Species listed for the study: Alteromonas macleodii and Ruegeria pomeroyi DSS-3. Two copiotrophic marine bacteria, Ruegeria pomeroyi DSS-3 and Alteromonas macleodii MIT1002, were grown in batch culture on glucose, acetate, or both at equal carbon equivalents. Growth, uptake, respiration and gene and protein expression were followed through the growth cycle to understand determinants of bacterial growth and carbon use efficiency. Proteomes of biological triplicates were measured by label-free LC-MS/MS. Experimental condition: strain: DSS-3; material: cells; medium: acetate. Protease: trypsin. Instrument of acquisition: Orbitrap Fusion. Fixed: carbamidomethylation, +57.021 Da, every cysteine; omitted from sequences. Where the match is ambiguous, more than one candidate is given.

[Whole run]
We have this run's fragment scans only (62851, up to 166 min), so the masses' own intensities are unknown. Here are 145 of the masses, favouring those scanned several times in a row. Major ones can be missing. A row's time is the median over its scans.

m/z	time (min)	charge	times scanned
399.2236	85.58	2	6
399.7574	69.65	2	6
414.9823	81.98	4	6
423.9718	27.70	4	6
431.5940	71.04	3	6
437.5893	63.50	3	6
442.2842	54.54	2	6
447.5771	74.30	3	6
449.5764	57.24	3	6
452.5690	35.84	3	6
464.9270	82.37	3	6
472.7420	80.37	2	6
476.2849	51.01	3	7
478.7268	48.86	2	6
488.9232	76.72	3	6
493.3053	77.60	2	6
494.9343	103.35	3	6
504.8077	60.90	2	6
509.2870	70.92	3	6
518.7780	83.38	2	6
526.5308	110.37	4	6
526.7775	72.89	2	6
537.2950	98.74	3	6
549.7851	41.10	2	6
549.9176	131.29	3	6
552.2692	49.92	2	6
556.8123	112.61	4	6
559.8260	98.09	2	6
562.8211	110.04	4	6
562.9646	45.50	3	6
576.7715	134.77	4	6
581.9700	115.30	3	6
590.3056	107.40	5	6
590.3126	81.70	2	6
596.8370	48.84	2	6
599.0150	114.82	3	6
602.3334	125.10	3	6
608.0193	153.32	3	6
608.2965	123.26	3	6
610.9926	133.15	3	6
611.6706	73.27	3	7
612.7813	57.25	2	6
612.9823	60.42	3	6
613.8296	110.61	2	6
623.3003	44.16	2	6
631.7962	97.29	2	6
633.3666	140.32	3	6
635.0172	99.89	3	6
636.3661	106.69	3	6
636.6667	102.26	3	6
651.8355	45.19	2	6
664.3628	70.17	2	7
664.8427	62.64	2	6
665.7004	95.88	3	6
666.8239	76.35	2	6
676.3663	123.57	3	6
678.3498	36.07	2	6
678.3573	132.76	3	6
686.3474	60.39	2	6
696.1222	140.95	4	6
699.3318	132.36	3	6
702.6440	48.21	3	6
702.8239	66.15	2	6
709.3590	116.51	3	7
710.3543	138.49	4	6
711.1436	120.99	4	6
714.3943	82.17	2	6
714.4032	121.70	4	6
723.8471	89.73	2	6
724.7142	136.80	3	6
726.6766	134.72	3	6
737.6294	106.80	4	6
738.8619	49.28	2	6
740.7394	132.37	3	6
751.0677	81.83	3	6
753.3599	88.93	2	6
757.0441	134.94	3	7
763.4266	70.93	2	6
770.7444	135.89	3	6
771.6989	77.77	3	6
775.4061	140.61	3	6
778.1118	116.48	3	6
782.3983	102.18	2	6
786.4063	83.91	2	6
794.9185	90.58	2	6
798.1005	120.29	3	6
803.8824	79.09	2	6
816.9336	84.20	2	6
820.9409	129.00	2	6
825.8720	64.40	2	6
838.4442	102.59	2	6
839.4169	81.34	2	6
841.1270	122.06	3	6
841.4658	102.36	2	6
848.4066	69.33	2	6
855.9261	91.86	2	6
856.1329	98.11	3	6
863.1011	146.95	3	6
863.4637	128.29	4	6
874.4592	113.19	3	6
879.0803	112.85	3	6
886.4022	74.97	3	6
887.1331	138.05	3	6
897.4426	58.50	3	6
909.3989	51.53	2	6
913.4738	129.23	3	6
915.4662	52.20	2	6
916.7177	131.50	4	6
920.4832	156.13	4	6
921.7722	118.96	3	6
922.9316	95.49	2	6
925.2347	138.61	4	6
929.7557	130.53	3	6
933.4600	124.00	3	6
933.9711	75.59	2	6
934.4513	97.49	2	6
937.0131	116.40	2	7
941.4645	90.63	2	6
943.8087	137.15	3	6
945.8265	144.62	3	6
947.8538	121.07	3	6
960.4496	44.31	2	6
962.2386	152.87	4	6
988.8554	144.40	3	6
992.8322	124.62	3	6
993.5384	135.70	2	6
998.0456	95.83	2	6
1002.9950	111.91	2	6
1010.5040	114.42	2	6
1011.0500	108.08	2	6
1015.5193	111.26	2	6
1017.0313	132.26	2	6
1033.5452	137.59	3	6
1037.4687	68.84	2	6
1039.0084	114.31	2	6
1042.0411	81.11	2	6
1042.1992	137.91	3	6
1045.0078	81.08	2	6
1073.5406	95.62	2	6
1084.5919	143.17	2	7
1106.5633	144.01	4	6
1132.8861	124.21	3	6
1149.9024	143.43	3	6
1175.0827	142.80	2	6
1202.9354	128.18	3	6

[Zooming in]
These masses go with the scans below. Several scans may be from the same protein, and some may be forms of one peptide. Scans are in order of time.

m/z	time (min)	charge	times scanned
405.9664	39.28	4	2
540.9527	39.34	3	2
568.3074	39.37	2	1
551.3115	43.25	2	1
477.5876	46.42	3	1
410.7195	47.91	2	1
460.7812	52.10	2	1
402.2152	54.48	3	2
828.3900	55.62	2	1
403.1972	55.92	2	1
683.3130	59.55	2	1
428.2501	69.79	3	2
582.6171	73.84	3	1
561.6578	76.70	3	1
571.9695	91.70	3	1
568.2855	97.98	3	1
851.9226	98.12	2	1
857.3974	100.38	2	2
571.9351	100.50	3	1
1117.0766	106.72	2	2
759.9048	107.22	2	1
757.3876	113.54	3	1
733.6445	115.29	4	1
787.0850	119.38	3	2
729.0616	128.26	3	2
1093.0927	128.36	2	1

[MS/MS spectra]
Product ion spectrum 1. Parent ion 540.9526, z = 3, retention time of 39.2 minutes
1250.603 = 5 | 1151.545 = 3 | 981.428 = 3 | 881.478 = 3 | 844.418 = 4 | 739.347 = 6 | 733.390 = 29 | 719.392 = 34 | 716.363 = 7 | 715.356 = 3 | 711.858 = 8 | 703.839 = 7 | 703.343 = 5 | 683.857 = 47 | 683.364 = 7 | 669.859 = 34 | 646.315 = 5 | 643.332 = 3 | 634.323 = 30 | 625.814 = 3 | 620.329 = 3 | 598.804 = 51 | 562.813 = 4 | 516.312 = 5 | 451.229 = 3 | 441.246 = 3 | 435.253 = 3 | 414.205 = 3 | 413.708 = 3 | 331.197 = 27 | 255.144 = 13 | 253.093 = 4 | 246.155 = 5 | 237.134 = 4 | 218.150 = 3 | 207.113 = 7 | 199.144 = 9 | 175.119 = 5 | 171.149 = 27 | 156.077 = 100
Matches:
#1 VVSSSRPRPDDAVVH (prob. 90%)
Peak identities:
m/z 156.077: y1
m/z 171.149: a2
m/z 199.144: b2
m/z 237.134: y2-H2O
m/z 255.144: y2
m/z 435.253: b8++
m/z 598.804: b11++
m/z 625.814: b12-NH3++
m/z 634.323: b12++
m/z 683.857: b13++
m/z 703.343: y13-NH3++
m/z 703.839: y13-NH3++ iso1
m/z 711.858: y13++
m/z 733.390: b14++
m/z 1250.603: b12-NH3

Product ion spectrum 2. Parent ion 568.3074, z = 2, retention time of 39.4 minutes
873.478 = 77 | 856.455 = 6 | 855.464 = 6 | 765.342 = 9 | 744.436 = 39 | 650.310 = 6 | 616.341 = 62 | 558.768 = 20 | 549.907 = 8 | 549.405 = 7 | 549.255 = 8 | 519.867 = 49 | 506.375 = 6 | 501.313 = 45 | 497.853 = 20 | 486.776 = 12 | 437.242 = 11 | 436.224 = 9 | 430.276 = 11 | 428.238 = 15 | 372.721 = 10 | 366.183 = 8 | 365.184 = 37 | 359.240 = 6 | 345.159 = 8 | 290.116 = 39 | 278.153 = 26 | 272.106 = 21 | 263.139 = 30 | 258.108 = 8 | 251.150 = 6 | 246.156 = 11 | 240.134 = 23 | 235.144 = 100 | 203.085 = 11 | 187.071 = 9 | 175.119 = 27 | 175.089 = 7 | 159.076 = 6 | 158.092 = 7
Matches:
#1 YVEKDAALAR (prob. 99%)
Peak identities:
m/z 158.092: y1-NH3
m/z 159.076: internal DA-CO
m/z 175.119: y1
m/z 187.071: internal DA
m/z 235.144: a2
m/z 246.156: y2
m/z 258.108: internal DAA
m/z 263.139: b2
m/z 345.159: b6-NH3++
m/z 359.240: y3
m/z 372.721: y7++
m/z 428.238: y8-H2O++
m/z 430.276: y4
m/z 437.242: y8++
m/z 486.776: y9++
m/z 501.313: y5
m/z 616.341: y6
m/z 744.436: y7
m/z 855.464: y8-H2O
m/z 856.455: y8-NH3
m/z 873.478: y8

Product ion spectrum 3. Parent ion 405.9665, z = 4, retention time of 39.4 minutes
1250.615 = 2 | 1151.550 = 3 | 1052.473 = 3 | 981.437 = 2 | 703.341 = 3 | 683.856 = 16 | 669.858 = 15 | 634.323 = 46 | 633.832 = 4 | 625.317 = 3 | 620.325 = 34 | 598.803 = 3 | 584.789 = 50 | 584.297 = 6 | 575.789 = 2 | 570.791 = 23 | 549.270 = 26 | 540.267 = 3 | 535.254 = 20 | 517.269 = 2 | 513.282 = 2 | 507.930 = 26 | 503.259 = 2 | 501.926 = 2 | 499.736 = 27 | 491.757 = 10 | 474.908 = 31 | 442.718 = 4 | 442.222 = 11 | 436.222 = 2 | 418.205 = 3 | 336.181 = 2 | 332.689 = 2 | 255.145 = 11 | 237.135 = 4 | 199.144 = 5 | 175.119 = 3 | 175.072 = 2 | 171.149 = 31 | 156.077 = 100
The same neutral mass as scan 1, at another charge and at about the same time. The peaks in common include that scan's b2, b11++, b12++, b13++, y1 and y2.
Matches:
#1 VVSSSRPRPDDAVVH (prob. 99%)
Peak identities:
m/z 156.077: y1
m/z 171.149: a2
m/z 175.072: internal SS
m/z 199.144: b2
m/z 237.135: y2-H2O
m/z 255.145: y2
m/z 418.205: internal SSSR
m/z 474.908: y13+++
m/z 503.259: y9++
m/z 507.930: y14+++
m/z 598.803: b11++
m/z 625.317: b12-H2O++
m/z 634.323: b12++
m/z 683.856: b13++
m/z 703.341: y13-NH3++
m/z 1250.615: b12-NH3

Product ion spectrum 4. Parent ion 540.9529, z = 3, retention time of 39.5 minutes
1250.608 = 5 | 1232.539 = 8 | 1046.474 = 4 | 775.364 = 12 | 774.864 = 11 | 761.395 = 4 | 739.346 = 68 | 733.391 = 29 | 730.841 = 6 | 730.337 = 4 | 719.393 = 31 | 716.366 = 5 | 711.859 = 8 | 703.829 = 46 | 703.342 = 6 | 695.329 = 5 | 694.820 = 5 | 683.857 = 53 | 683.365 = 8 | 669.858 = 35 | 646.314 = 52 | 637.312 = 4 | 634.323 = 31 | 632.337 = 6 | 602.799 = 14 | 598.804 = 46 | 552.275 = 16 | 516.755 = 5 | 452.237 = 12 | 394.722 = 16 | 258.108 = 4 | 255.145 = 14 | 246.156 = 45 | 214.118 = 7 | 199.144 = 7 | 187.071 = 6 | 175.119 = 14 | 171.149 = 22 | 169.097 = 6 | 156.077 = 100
Same neutral mass as scan 3, at another charge and at about the same time. The peaks in common include scan 3's b2, b11++, b12++, b13++, y1 and y2.
Matches:
#1 VVSSSRPRPDDAVVH (prob. 90%)
Peak identities:
m/z 156.077: y1
m/z 171.149: a2
m/z 187.071: internal DA
m/z 199.144: b2
m/z 255.145: y2
m/z 598.804: b11++
m/z 634.323: b12++
m/z 683.857: b13++
m/z 703.342: y13-NH3++
m/z 711.859: y13++
m/z 733.391: b14++
m/z 761.395: y14++
m/z 1250.608: b12-NH3

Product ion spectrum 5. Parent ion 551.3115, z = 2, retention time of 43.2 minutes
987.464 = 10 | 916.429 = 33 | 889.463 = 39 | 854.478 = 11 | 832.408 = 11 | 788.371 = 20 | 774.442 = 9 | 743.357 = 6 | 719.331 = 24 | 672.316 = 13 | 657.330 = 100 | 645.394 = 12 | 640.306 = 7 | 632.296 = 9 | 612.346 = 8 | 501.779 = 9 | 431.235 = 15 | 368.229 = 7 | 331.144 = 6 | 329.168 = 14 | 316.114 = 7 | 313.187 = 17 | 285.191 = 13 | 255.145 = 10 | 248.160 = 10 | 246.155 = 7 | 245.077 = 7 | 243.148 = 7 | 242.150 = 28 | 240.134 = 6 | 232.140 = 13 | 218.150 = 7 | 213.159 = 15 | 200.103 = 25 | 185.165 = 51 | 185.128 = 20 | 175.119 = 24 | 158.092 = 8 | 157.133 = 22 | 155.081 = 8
Matches:
#1 VLDEAEKVAK (prob. 99%)
Peak identities:
m/z 185.165: a2
m/z 213.159: b2
m/z 218.150: y2
m/z 316.114: internal DEA
m/z 501.779: y9++
m/z 645.394: y6
m/z 774.442: y7
m/z 889.463: y8
Looks chimeric with: LAGAMPEGQAR (2+, m/z 550.78): y1 175.119, b2 185.128, b3 242.150, y2 246.155, b4 313.187, y4 431.235, y6 657.330, y7 788.371, y9 916.429, y10 987.464

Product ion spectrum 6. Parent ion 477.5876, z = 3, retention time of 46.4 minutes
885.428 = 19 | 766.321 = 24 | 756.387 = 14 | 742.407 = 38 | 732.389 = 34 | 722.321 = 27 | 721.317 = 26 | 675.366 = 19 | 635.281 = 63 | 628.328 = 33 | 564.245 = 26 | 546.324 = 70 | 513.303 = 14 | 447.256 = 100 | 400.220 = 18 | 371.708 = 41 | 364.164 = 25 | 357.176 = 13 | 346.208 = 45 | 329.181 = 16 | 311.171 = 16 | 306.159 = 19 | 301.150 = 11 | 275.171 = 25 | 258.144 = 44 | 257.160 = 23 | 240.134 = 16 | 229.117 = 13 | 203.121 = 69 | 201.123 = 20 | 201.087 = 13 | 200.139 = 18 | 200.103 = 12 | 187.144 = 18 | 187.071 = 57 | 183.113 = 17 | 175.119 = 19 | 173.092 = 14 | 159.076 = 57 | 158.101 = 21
Matches:
#1 AKEALDAGEVTAQK (prob. 99%)
Peak identities:
m/z 159.076: internal DA-CO
m/z 173.092: internal TA
m/z 183.113: b2-NH3
m/z 187.071: internal DA
m/z 200.103: internal AQ
m/z 200.139: b2
m/z 201.087: internal EA
m/z 201.123: internal VT
m/z 229.117: internal LD
m/z 257.160: y2-H2O
m/z 258.144: y2-NH3
m/z 275.171: y2
m/z 301.150: internal TAQ
m/z 311.171: b3-H2O
m/z 329.181: b3
m/z 346.208: y3
m/z 357.176: internal LDAG
m/z 400.220: b4
m/z 447.256: y4
m/z 513.303: b5
m/z 546.324: y5
m/z 628.328: b6
m/z 675.366: y6
m/z 732.389: y7
m/z 756.387: b8
m/z 885.428: b9

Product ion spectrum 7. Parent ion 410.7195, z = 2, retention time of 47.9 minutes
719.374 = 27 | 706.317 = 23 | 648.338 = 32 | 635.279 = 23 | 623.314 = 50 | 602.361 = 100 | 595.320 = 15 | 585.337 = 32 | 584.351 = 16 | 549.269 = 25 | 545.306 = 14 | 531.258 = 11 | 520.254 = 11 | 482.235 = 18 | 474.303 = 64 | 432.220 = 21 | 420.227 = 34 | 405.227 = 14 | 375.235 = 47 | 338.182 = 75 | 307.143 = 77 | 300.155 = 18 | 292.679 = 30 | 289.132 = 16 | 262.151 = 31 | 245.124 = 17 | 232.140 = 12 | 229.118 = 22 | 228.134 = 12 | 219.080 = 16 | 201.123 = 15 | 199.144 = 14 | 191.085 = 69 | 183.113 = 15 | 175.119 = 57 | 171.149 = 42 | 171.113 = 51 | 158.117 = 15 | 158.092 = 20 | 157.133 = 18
Matches:
#1 SMQVLSR (prob. 99%)
Peak identities:
m/z 158.092: y1-NH3
m/z 175.119: y1
m/z 183.113: internal LS-H2O
m/z 191.085: a2
m/z 201.123: internal LS
m/z 219.080: b2
m/z 228.134: internal QV
m/z 245.124: y2-NH3
m/z 262.151: y2
m/z 292.679: y5-H2O++
m/z 375.235: y3
m/z 474.303: y4
m/z 584.351: y5-H2O
m/z 585.337: y5-NH3
m/z 602.361: y5
Looks chimeric with: VAVEICK (2+, m/z 409.73): b2 171.113, y2 307.143, y3 420.227, y4 549.269, y5 648.338, y6 719.374

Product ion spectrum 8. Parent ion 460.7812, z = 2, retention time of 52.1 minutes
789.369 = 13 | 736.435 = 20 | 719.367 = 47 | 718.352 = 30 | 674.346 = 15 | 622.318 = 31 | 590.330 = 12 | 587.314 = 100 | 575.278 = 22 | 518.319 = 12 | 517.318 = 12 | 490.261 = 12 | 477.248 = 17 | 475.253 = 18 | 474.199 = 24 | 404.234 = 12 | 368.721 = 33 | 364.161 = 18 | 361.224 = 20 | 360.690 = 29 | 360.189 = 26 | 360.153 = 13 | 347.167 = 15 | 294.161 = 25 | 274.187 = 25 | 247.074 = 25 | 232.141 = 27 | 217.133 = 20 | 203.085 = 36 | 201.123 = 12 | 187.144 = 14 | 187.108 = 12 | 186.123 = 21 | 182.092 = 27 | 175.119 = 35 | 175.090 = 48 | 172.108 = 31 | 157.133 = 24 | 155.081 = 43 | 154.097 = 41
Matches:
#1 LAPEHILK (prob. 45%)
#2 LAPEHLLK (prob. 45%)
The sequence fits with Ile and with Leu.
Peak identities under the best match:
m/z 157.133: a2
m/z 368.721: y6++
m/z 404.234: y7++
m/z 736.435: y6
Looks chimeric with: MDVIDDGR (2+, m/z 460.71): y1 175.119, y2 232.141, b2 247.074, y3 347.167, y5 575.278, y6 674.346, y7 789.369

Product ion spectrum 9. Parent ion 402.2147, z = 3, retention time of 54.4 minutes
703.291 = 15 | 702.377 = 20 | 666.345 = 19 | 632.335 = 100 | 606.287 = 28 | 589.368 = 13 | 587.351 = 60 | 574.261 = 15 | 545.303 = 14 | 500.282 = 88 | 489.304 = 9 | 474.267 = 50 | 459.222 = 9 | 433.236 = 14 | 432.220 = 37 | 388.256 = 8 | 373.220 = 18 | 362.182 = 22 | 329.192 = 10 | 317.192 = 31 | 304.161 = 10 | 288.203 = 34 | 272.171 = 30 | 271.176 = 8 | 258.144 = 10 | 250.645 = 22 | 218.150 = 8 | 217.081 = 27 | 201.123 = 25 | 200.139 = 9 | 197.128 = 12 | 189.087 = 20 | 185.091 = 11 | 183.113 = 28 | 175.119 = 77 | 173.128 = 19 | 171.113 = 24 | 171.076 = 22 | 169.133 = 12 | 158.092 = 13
Matches:
#1 KAGDSFVPVER (prob. 99%)
Peak identities:
m/z 158.092: y1-NH3
m/z 175.119: y1
m/z 183.113: b2-NH3
m/z 200.139: b2
m/z 250.645: y4++
m/z 304.161: y2
m/z 459.222: b5
m/z 500.282: y4
m/z 606.287: b6
Looks chimeric with: GISLDAAR (2+, m/z 401.72): b2 171.113, b3 258.144, y3 317.192, y4 432.220, y5 545.303, y6 632.335

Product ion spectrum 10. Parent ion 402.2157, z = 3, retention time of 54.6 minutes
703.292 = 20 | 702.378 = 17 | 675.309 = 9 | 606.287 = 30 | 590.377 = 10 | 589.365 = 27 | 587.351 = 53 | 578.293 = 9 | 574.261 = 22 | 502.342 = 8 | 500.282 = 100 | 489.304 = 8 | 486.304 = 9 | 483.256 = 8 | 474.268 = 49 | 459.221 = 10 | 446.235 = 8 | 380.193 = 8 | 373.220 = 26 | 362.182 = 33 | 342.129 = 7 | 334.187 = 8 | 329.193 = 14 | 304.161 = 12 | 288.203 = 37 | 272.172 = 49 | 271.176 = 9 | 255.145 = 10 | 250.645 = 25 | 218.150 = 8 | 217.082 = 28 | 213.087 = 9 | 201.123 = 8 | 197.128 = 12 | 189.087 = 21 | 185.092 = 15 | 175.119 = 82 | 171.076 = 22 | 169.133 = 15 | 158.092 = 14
The same precursor as scan 9 and at about the same time. The peaks in common include scan 9's b5, b6, y1, y2, y4 and y4++.
Matches:
#1 KAGDSFVPVER (prob. 99%)
Peak identities:
m/z 158.092: y1-NH3
m/z 175.119: y1
m/z 250.645: y4++
m/z 304.161: y2
m/z 459.221: b5
m/z 483.256: y4-NH3
m/z 500.282: y4
m/z 578.293: a6
m/z 606.287: b6

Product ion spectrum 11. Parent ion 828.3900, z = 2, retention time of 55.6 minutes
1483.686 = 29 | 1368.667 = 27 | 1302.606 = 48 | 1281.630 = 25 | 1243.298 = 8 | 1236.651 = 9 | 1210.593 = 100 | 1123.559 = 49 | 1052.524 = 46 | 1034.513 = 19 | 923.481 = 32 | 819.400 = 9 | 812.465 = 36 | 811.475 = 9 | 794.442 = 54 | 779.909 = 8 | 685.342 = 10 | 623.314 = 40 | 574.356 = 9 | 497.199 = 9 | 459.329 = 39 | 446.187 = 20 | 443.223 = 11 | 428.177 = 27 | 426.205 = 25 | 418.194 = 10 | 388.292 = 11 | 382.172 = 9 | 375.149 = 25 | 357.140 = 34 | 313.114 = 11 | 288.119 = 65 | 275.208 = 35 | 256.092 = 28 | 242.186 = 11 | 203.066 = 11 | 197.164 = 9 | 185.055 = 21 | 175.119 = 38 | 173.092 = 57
Matches:
#1 TADSASAEEGYDALKK (prob. 99%)
Peak identities:
m/z 173.092: b2
m/z 185.055: internal DS-H2O
m/z 203.066: internal DS
m/z 242.186: internal LK
m/z 275.208: y2
m/z 288.119: b3
m/z 357.140: b4-H2O
m/z 375.149: b4
m/z 388.292: y3
m/z 418.194: a5
m/z 428.177: b5-H2O
m/z 446.187: b5
m/z 459.329: y4
m/z 574.356: y5
m/z 794.442: y7
m/z 923.481: y8
m/z 1034.513: y9-H2O
m/z 1052.524: y9
m/z 1123.559: y10
m/z 1210.593: y11
m/z 1281.630: y12
m/z 1368.667: y13
m/z 1483.686: y14

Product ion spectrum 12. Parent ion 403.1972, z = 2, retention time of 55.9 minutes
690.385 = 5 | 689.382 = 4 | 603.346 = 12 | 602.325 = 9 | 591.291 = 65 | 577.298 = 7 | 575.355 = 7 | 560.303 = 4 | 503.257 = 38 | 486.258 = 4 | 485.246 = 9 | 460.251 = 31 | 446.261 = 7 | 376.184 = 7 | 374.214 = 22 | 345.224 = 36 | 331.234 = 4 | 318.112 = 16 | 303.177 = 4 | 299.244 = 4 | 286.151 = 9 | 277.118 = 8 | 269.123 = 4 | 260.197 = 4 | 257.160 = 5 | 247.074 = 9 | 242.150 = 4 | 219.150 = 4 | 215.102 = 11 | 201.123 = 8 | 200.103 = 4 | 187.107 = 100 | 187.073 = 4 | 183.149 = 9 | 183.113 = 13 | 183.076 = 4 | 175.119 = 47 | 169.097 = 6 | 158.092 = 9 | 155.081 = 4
Matches:
#1 DVMDAVR (prob. 99%)
Peak identities:
m/z 158.092: y1-NH3
m/z 175.119: y1
m/z 187.073: internal DA
m/z 187.107: a2
m/z 215.102: b2
m/z 247.074: internal MD
m/z 257.160: y2-NH3
m/z 318.112: internal MDA
m/z 345.224: y3
m/z 460.251: y4
m/z 591.291: y5

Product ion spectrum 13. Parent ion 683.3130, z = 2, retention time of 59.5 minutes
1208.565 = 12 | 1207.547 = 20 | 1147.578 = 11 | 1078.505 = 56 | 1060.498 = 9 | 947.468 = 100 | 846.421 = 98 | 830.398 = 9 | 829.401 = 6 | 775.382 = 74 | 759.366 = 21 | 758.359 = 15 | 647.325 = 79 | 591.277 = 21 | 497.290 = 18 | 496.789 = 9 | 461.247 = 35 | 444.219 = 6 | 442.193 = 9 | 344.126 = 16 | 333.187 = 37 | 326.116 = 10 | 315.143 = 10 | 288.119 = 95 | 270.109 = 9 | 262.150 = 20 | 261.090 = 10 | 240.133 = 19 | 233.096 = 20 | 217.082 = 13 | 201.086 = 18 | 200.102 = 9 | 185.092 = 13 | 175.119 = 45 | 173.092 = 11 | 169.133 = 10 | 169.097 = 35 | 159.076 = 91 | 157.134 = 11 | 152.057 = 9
Matches:
#1 SAEMTAQWQASR (prob. 99%)
Peak identities:
m/z 159.076: b2
m/z 173.092: internal TA
m/z 175.119: y1
m/z 200.102: internal AQ
m/z 201.086: internal AE
m/z 233.096: internal MT
m/z 261.090: internal EM
m/z 262.150: y2
m/z 270.109: b3-H2O
m/z 288.119: b3
m/z 315.143: internal QW
m/z 333.187: y3
m/z 444.219: y4-NH3
m/z 461.247: y4
m/z 647.325: y5
m/z 758.359: y6-NH3
m/z 775.382: y6
m/z 829.401: y7-NH3
m/z 846.421: y7
m/z 947.468: y8
m/z 1060.498: y9-H2O
m/z 1078.505: y9
m/z 1207.547: y10

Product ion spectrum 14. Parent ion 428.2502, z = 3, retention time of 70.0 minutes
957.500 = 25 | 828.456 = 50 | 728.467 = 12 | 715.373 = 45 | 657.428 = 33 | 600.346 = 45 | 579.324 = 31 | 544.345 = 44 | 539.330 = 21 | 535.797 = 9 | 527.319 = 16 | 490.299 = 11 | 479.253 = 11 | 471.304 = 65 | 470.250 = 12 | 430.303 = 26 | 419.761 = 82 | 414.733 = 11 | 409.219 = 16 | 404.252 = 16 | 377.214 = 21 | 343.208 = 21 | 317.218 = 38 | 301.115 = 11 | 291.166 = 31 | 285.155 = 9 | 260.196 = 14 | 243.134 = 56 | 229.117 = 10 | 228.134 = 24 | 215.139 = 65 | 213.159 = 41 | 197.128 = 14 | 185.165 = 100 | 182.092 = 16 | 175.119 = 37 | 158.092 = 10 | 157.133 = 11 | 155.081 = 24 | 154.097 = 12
Matches:
#1 IVLELDEPARK (prob. 99%)
Peak identities:
m/z 185.165: a2
m/z 213.159: b2
m/z 414.733: y7++
m/z 470.250: y8-H2O++
m/z 471.304: y4
m/z 479.253: y8++
m/z 535.797: y9++
m/z 600.346: y5
m/z 715.373: y6
m/z 828.456: y7
m/z 957.500: y8

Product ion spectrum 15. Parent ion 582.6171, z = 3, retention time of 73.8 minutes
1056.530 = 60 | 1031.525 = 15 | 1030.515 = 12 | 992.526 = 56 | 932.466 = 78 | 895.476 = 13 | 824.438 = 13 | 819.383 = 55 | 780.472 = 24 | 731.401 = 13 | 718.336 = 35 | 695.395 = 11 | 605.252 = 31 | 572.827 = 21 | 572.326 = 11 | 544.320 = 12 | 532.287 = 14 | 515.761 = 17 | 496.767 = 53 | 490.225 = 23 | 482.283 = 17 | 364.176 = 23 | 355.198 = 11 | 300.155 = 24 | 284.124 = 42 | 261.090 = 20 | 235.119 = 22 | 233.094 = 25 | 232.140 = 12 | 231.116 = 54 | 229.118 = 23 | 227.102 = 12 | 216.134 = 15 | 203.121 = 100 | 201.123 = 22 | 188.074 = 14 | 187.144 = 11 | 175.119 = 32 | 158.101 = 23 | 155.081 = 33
Matches:
#1 MEVDSKPEALDQLDR (prob. 60%)
#2 anything else (prob. 40%)
Peak identities:
m/z 175.119: y1
m/z 233.094: a2
m/z 261.090: b2
m/z 1056.530: y9
Looks chimeric with: MVLTIDEEGR (2+, m/z 581.79): b2 231.116, y2 232.140, y4 490.225, y5 605.252, y6 718.336, y7 819.383, y8 932.466

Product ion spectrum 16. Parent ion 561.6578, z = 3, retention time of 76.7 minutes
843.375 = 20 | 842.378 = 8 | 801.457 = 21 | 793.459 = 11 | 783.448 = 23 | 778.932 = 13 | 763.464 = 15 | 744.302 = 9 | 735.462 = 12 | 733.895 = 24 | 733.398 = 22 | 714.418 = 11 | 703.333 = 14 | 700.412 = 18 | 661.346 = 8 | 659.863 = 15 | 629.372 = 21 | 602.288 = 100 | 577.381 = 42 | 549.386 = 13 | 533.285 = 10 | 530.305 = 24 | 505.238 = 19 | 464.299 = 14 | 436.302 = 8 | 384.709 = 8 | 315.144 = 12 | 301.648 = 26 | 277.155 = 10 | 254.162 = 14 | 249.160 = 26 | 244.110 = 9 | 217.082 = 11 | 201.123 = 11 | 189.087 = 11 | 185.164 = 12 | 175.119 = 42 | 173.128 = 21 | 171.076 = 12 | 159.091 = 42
Matches:
#1 RVIGQGTAVTAVANAVR (prob. 90%)
Peak identities:
m/z 175.119: y1
m/z 530.305: y5
m/z 629.372: y6
m/z 700.412: y7
m/z 783.448: b8
m/z 801.457: y8
Looks chimeric with: TDPRPILWTPSNER (3+, m/z 561.29): b2 217.082, y4 505.238, y5 602.288, y6 703.333, b7 793.459

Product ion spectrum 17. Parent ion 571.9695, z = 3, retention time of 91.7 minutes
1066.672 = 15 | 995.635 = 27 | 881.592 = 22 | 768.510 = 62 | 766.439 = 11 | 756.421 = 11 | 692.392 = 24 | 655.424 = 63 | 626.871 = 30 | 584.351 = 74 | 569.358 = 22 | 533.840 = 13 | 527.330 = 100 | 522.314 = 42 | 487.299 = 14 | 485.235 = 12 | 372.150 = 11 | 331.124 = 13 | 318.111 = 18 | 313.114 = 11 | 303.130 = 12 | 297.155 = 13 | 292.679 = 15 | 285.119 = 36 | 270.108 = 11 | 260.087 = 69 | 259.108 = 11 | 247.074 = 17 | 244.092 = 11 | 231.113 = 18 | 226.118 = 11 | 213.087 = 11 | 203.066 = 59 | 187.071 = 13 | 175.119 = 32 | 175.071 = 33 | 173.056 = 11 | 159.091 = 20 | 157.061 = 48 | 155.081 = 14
Matches:
#1 SDGAMDAANLIKPALAR (prob. 99%)
Peak identities:
m/z 173.056: internal DG
m/z 175.071: a2
m/z 175.119: y1
m/z 187.071: internal DA
m/z 203.066: b2
m/z 244.092: internal DGA
m/z 247.074: internal MD
m/z 260.087: b3
m/z 303.130: a4
m/z 313.114: b4-H2O
m/z 318.111: internal AMD
m/z 331.124: b4
m/z 372.150: internal DAAN
m/z 527.330: y5
m/z 533.840: y10++
m/z 569.358: y11++
m/z 626.871: y12++
m/z 655.424: y6
m/z 692.392: y13++
m/z 756.421: y15++
m/z 768.510: y7
m/z 881.592: y8
m/z 995.635: y9
m/z 1066.672: y10

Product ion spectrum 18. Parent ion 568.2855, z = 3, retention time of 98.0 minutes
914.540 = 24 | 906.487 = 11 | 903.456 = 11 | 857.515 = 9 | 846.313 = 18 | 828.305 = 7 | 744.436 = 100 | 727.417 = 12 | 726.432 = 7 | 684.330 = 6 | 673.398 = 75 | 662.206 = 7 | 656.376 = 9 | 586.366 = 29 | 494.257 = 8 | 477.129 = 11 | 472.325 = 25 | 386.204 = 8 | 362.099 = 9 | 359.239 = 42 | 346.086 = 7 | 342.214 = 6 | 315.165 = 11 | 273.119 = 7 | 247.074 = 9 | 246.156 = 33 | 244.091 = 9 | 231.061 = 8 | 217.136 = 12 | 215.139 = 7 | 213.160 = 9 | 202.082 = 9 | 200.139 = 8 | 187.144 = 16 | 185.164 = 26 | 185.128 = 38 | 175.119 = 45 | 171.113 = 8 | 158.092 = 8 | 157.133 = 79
Matches:
#1 ALMDDDQGLASNLIAR (prob. 99%)
Peak identities:
m/z 157.133: a2
m/z 158.092: y1-NH3
m/z 171.113: internal GL
m/z 175.119: y1
m/z 185.128: b2
m/z 202.082: internal SN
m/z 231.061: internal DD
m/z 244.091: internal DQ
m/z 246.156: y2
m/z 247.074: internal MD
m/z 273.119: internal ASN
m/z 315.165: internal SNL
m/z 342.214: y3-NH3
m/z 346.086: internal DDD
m/z 359.239: y3
m/z 362.099: internal MDD
m/z 386.204: internal LASN
m/z 472.325: y4
m/z 477.129: internal MDDD
m/z 586.366: y5
m/z 656.376: y6-NH3
m/z 673.398: y6
m/z 744.436: y7
m/z 857.515: y8
m/z 914.540: y9

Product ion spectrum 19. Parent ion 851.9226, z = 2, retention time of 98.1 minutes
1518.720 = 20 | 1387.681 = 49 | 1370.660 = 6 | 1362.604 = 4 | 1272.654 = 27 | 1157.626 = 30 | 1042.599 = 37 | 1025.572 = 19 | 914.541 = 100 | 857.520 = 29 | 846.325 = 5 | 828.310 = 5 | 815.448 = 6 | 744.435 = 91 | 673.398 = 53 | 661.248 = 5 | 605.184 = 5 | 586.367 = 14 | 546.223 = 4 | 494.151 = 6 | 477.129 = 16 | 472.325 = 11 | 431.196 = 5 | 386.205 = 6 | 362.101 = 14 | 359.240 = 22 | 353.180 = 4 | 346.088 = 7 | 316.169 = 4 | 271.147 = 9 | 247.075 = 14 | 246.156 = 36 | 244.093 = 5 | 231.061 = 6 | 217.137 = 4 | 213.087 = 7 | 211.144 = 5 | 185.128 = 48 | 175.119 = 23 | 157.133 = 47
The same neutral mass as scan 18, at another charge and at about the same time. Recurring here: that scan's y2, y3, y4, y5, y6, y7, y8 and y9.
Matches:
#1 ALMDDDQGLASNLIAR (prob. 99%)
Peak identities:
m/z 157.133: a2
m/z 175.119: y1
m/z 185.128: b2
m/z 231.061: internal DD
m/z 244.093: internal DQ
m/z 246.156: y2
m/z 247.075: internal MD
m/z 316.169: b3
m/z 346.088: internal DDD
m/z 359.240: y3
m/z 362.101: internal MDD
m/z 386.205: internal LASN
m/z 431.196: b4
m/z 472.325: y4
m/z 477.129: internal MDDD
m/z 546.223: b5
m/z 586.367: y5
m/z 661.248: b6
m/z 673.398: y6
m/z 744.435: y7
m/z 828.310: b8-H2O
m/z 846.325: b8
m/z 857.520: y8
m/z 914.541: y9
m/z 1025.572: y10-NH3
m/z 1042.599: y10
m/z 1157.626: y11
m/z 1272.654: y12
m/z 1370.660: y13-NH3
m/z 1387.681: y13
m/z 1518.720: y14

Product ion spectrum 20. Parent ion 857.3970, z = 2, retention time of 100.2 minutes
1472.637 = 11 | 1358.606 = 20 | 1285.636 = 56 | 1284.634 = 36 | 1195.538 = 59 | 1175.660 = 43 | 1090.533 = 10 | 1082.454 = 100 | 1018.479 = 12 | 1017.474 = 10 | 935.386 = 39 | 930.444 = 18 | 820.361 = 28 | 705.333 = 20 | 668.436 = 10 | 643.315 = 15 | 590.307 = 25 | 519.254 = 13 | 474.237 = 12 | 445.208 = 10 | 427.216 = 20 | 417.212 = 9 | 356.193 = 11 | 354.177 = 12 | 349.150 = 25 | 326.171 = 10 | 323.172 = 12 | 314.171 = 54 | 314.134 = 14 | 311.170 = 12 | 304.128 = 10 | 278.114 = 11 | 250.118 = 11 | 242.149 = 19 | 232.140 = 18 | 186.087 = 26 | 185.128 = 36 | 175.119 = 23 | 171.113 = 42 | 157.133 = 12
Matches:
#1 AVANYLFDDDNAMVR (prob. 99%)
Peak identities:
m/z 171.113: b2
m/z 175.119: y1
m/z 186.087: internal AN
m/z 242.149: b3
m/z 250.118: internal NY-CO
m/z 278.114: internal NY
m/z 349.150: internal ANY
m/z 356.193: b4
m/z 519.254: b5
m/z 590.307: y5
m/z 705.333: y6
m/z 820.361: y7
m/z 935.386: y8
m/z 1082.454: y9
m/z 1195.538: y10
m/z 1358.606: y11
m/z 1472.637: y12
Looks chimeric with: LAEIPGLSPVGGCLDGR (2+, m/z 855.95): b2 185.128, y2 232.140, b3 314.171, y9 930.444, y10 1017.474, y13 1284.634

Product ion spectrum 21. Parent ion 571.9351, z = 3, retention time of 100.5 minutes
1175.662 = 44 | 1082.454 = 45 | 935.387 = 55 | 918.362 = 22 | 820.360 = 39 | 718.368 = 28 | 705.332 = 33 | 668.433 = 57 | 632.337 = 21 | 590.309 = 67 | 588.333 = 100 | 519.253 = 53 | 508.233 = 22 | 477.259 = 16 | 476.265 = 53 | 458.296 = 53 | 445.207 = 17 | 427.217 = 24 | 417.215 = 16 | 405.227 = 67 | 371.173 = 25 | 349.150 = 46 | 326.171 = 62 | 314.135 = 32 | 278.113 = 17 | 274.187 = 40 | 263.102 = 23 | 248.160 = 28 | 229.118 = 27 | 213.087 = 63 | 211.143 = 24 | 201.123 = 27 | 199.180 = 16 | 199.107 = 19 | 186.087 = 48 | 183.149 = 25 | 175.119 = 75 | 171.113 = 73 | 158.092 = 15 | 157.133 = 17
Same neutral mass as scan 20, at another charge and at about the same time. The peaks in common include scan 20's b2, b5, y1, y5, y6, y7, y8 and y9.
Matches:
#1 AVANYLFDDDNAMVR (prob. 99%)
Peak identities:
m/z 158.092: y1-NH3
m/z 171.113: b2
m/z 175.119: y1
m/z 186.087: internal AN
m/z 263.102: internal FD
m/z 274.187: y2
m/z 278.113: internal NY
m/z 349.150: internal ANY
m/z 405.227: y3
m/z 476.265: y4
m/z 519.253: b5
m/z 590.309: y5
m/z 632.337: b6
m/z 705.332: y6
m/z 820.360: y7
m/z 918.362: y8-NH3
m/z 935.387: y8
m/z 1082.454: y9
Looks chimeric with: TPDLIPLCHPLPLTK (3+, m/z 572.32): b2 199.107, y2 248.160, b3 314.135, b4 427.217, y4 458.296, y6 668.433, y10 1175.662

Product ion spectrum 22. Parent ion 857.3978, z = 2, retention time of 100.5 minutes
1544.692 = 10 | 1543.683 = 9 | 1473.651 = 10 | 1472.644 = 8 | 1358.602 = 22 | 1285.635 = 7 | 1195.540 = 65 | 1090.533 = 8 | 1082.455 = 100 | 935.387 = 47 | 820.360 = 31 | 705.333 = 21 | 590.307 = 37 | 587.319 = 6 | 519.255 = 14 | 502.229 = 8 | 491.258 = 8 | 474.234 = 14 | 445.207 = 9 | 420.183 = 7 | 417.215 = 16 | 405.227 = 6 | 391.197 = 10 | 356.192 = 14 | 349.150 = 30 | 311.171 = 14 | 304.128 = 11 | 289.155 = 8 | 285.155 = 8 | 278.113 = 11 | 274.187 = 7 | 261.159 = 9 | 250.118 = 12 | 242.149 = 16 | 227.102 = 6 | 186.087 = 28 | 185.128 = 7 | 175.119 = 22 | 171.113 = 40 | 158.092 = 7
The same precursor as scan 20 and at about the same time. The peaks in common include scan 20's y5, y6, y7, y8, y9, y10, y11 and y12.
Matches:
#1 AVANYLFDDDNAMVR (prob. 99%)
Peak identities:
m/z 158.092: y1-NH3
m/z 171.113: b2
m/z 175.119: y1
m/z 186.087: internal AN
m/z 242.149: b3
m/z 250.118: internal NY-CO
m/z 261.159: internal LF
m/z 274.187: y2
m/z 278.113: internal NY
m/z 285.155: internal VAN
m/z 349.150: internal ANY
m/z 356.192: b4
m/z 391.197: internal NYL
m/z 405.227: y3
m/z 491.258: a5
m/z 502.229: b5-NH3
m/z 519.255: b5
m/z 590.307: y5
m/z 705.333: y6
m/z 820.360: y7
m/z 935.387: y8
m/z 1082.455: y9
m/z 1195.540: y10
m/z 1358.602: y11
m/z 1472.644: y12
m/z 1473.651: y12 iso1
m/z 1543.683: y13
m/z 1544.692: y13 iso1

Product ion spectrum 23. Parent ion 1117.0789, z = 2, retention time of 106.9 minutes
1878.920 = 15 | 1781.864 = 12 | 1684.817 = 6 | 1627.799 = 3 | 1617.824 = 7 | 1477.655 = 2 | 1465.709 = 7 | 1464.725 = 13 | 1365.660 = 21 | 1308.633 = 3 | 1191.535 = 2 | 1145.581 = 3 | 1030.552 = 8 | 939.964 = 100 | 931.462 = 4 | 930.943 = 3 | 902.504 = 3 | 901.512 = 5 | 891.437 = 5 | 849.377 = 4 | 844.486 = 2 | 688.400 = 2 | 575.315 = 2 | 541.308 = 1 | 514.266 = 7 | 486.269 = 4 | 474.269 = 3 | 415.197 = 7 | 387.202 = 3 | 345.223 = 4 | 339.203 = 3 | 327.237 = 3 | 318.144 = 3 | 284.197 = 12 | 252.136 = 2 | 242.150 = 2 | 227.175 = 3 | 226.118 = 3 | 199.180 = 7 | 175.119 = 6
Matches:
#1 LIGAPPGYVGYDEGGVLTEAVR (prob. 99%)
Peak identities:
m/z 175.119: y1
m/z 199.180: a2
m/z 226.118: internal GAP
m/z 227.175: b2
m/z 242.150: internal IGA
m/z 252.136: internal PPG
m/z 284.197: b3
m/z 318.144: internal PGY
m/z 339.203: internal IGAP
m/z 345.223: y3
m/z 415.197: internal PPGY
m/z 474.269: y4
m/z 514.266: internal PPGYV
m/z 575.315: y5
m/z 688.400: y6
m/z 844.486: y8
m/z 891.437: y17++
m/z 901.512: y9
m/z 931.462: y18-NH3++
m/z 939.964: y18++
m/z 1030.552: y10
m/z 1145.581: y11
m/z 1308.633: y12
m/z 1365.660: y13
m/z 1464.725: y14
m/z 1627.799: y15
m/z 1684.817: y16
m/z 1781.864: y17
m/z 1878.920: y18

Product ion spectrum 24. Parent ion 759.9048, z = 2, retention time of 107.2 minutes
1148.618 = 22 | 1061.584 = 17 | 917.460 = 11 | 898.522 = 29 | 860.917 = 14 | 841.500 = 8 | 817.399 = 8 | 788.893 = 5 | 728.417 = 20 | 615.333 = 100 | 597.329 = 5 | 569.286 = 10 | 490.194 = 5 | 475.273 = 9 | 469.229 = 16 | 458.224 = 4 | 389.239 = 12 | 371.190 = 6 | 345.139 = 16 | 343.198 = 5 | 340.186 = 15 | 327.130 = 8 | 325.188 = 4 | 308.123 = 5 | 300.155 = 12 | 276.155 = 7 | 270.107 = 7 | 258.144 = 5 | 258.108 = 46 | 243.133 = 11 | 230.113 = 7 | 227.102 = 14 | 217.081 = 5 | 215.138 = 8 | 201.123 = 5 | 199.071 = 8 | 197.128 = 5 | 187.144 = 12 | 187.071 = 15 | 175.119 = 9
Matches:
#1 AGELSYGIIPELEK (prob. 99%)
Peak identities:
m/z 187.071: internal GE
m/z 201.123: internal LS
m/z 215.138: internal EL-CO
m/z 227.102: internal PE
m/z 230.113: a3
m/z 243.133: internal EL
m/z 258.108: b3
m/z 258.144: y2-H2O
m/z 276.155: y2
m/z 300.155: internal GEL
m/z 308.123: internal SYG
m/z 340.186: internal IPE
m/z 343.198: a4
m/z 371.190: b4
m/z 389.239: y3
m/z 458.224: b5
m/z 469.229: internal PELE
m/z 597.329: y5-H2O
m/z 615.333: y5
m/z 728.417: y6
m/z 841.500: y7
m/z 898.522: y8
m/z 1061.584: y9
m/z 1148.618: y10

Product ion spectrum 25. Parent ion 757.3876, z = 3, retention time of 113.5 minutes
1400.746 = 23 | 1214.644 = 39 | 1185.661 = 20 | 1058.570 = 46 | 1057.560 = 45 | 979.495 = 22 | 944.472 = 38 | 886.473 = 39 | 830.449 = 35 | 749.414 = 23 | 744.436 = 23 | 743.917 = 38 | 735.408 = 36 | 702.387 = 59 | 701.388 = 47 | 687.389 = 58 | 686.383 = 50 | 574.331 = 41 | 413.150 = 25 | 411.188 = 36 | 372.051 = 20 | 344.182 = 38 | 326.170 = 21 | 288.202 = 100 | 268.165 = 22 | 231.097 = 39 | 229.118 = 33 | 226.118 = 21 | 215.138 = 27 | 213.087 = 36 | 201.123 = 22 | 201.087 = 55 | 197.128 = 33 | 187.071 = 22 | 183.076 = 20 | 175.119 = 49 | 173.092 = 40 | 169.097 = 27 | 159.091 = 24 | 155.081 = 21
Matches:
#1 EALDAGEVTAQKLNEAINDIR (prob. 90%)
Peak identities:
m/z 173.092: a2
m/z 175.119: y1
m/z 183.076: b2-H2O
m/z 201.087: b2
m/z 288.202: y2
m/z 411.188: b4-H2O
m/z 701.388: y6
m/z 830.449: y7
m/z 944.472: y8
m/z 1057.560: y9
m/z 1058.570: y9 iso1
m/z 1185.661: y10

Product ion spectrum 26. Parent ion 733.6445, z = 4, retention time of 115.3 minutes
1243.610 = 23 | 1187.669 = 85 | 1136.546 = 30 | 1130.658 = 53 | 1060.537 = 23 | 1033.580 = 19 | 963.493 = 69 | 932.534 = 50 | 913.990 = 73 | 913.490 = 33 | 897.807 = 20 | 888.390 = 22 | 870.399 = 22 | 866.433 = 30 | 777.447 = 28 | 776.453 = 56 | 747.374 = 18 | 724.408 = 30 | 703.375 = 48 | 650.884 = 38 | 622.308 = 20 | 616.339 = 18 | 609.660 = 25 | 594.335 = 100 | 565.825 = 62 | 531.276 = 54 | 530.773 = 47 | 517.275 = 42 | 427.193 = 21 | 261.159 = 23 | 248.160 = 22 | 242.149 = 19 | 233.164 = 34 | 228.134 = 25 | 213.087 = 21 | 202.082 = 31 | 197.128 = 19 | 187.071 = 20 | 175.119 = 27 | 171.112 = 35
Matches:
#1 AGLNDENRPLGSFLFLGPTGVGKTELTK (prob. 90%)
Peak identities:
m/z 171.112: internal GL
m/z 228.134: internal LN
m/z 233.164: internal FL-CO
m/z 242.149: b3
m/z 248.160: y2
m/z 261.159: internal FL
m/z 427.193: b8-NH3++
m/z 565.825: y11++
m/z 594.335: y12++
m/z 650.884: y13++
m/z 724.408: y14++
m/z 776.453: y7
m/z 870.399: b8
m/z 932.534: y9
m/z 1033.580: y10
m/z 1130.658: y11
m/z 1187.669: y12
Looks chimeric with: SNFLLHYNFPPYSVGEVGR (3+, m/z 732.70): y1 175.119, b2 202.082, y5 517.275, y6 616.339, y7 703.375, y8 866.433, y9 963.493, y10 1060.537, b9 1136.546

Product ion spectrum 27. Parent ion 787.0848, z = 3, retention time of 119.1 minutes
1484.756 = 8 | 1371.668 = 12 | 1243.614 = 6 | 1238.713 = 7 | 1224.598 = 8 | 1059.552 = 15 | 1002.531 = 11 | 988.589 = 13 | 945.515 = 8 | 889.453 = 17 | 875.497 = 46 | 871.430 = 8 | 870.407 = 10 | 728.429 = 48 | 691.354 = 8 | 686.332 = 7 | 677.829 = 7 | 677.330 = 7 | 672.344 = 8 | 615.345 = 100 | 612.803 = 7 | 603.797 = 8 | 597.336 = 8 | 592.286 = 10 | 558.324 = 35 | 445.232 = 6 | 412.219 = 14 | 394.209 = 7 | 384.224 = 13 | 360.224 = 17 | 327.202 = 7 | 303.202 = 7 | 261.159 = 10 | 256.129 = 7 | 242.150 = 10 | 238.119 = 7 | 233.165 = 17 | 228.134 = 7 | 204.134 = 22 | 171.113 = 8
Compared with scan 26, this peptide measures about 572.32 Da lighter. Recurring here: that scan's b3 and b8. Shifted by that mass: that scan's y7 to 204.134 (y2 here), y9 to 360.224 (y4 here), y12 to 615.345 (y7 here).
Matches:
#1 AGLNDENRPLGSFLFLGPTGVGK (prob. 99%)
Peak identities:
m/z 171.113: internal GL
m/z 204.134: y2
m/z 228.134: internal LN
m/z 233.165: internal FL-CO
m/z 238.119: internal GPT-H2O
m/z 242.150: b3
m/z 256.129: internal GPT
m/z 261.159: internal FL
m/z 303.202: y3
m/z 360.224: y4
m/z 412.219: internal PTGVG
m/z 558.324: y6
m/z 597.336: y7-H2O
m/z 603.797: b12-H2O++
m/z 612.803: b12++
m/z 615.345: y7
m/z 677.330: b13-H2O++
m/z 677.829: b13-NH3++
m/z 686.332: b13++
m/z 728.429: y8
m/z 870.407: b8
m/z 875.497: y9
m/z 988.589: y10
m/z 1002.531: y19++
m/z 1059.552: y20++
m/z 1224.598: b12
m/z 1371.668: b13
m/z 1484.756: b14

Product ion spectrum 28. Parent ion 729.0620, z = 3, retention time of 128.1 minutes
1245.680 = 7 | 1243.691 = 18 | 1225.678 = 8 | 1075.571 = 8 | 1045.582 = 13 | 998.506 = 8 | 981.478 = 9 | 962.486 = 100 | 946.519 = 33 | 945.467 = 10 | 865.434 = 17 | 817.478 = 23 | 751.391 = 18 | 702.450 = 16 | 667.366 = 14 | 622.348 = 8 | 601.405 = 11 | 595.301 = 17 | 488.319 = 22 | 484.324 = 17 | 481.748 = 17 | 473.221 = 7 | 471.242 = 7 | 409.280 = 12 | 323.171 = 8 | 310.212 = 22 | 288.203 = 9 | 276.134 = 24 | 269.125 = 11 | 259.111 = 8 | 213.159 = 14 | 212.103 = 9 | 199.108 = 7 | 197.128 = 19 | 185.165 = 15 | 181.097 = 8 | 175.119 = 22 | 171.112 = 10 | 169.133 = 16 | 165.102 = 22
Matches:
#1 FQPVLVEEPTVEDTISILR (prob. 99%)
Peak identities:
m/z 175.119: y1
m/z 276.134: b2
m/z 288.203: y2
m/z 310.212: internal PVL
m/z 409.280: internal PVLV
m/z 471.242: internal LVEE
m/z 488.319: y4
m/z 601.405: y5
m/z 622.348: y11++
m/z 667.366: internal PVLVEE
m/z 702.450: y6
m/z 751.391: y13++
m/z 817.478: y7
m/z 946.519: y8
m/z 1045.582: y9
m/z 1225.678: y11-H2O
m/z 1243.691: y11

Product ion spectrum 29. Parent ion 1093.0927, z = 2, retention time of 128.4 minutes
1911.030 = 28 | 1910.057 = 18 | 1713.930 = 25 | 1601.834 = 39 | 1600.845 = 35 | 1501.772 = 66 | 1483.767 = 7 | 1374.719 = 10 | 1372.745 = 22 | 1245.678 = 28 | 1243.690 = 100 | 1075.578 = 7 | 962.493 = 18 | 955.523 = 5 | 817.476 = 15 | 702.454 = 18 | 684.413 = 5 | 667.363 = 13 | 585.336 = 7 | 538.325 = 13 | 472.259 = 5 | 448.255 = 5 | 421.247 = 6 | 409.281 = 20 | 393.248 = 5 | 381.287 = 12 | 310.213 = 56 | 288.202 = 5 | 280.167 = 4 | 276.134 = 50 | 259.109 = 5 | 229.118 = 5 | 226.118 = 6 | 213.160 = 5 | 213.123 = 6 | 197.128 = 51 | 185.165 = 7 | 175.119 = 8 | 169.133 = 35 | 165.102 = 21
Same neutral mass as scan 28, at another charge and at about the same time. Shared peaks include scan 28's b2, y1, y2, y6, y7 and y11.
Matches:
#1 FQPVLVEEPTVEDTISILR (prob. 99%)
Peak identities:
m/z 169.133: internal PV-CO
m/z 175.119: y1
m/z 185.165: internal VL-CO
m/z 197.128: internal PV
m/z 213.160: internal VL
m/z 226.118: internal QP
m/z 229.118: internal VE
m/z 259.109: b2-NH3
m/z 276.134: b2
m/z 288.202: y2
m/z 310.213: internal PVL
m/z 409.281: internal PVLV
m/z 472.259: b4
m/z 538.325: internal PVLVE
m/z 585.336: b5
m/z 667.363: internal PVLVEE
m/z 684.413: b6
m/z 702.454: y6
m/z 817.476: y7
m/z 955.523: y17++
m/z 1243.690: y11
m/z 1372.745: y12
m/z 1483.767: y13-H2O
m/z 1501.772: y13
m/z 1600.845: y14
m/z 1713.930: y15
m/z 1910.057: y17

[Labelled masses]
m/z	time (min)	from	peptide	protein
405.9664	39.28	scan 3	VVSSSRPRPDDAVVH	clpB
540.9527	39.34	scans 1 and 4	VVSSSRPRPDDAVVH	clpB
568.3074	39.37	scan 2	YVEKDAALAR	clpB
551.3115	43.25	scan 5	VLDEAEKVAK	clpB
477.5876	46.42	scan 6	AKEALDAGEVTAQK	clpB
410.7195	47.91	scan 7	SMQVLSR	clpB
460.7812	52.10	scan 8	LAPEHILK (I or L uncertain)	clpB
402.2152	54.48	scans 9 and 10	KAGDSFVPVER	clpB
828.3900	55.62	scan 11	TADSASAEEGYDALKK	clpB
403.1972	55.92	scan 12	DVMDAVR	clpB
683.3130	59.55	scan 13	SAEMTAQWQASR	clpB
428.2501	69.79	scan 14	IVLELDEPARK	clpB
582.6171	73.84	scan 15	MEVDSKPEALDQLDR (uncertain)	clpB, if the peptide is right
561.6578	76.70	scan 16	RVIGQGTAVTAVANAVR	clpB
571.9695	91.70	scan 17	SDGAMDAANLIKPALAR	clpB
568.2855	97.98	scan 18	ALMDDDQGLASNLIAR	clpB
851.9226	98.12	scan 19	ALMDDDQGLASNLIAR	clpB
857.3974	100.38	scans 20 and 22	AVANYLFDDDNAMVR	clpB
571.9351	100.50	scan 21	AVANYLFDDDNAMVR	clpB
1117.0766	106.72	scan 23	LIGAPPGYVGYDEGGVLTEAVR	clpB
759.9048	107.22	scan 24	AGELSYGIIPELEK	clpB
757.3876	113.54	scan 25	EALDAGEVTAQKLNEAINDIR	clpB
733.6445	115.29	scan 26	AGLNDENRPLGSFLFLGPTGVGKTELTK	clpB
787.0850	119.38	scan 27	AGLNDENRPLGSFLFLGPTGVGK	clpB
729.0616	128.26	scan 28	FQPVLVEEPTVEDTISILR	clpB
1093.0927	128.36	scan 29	FQPVLVEEPTVEDTISILR	clpB

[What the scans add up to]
- Scans 1, 2, 3, 4, 5, 6, 7, 8, 9, 10, 11, 12, 13, 14, 16, 17, 18, 19, 20, 21, 22, 23, 24, 25, 26, 27, 28 and 29: 21 peptides of Chaperone protein ClpB (clpB, Q5LND5). These scans cover residues 29-52, 90-110, 122-144, 148-163, 190-196, 289-305, 322-331, 333-351, 455-466, 498-511, 568-584, 588-630, 645-666, 739-745, 790-800 and 858-872 of its 872 residues. Scan 15 may belong here too.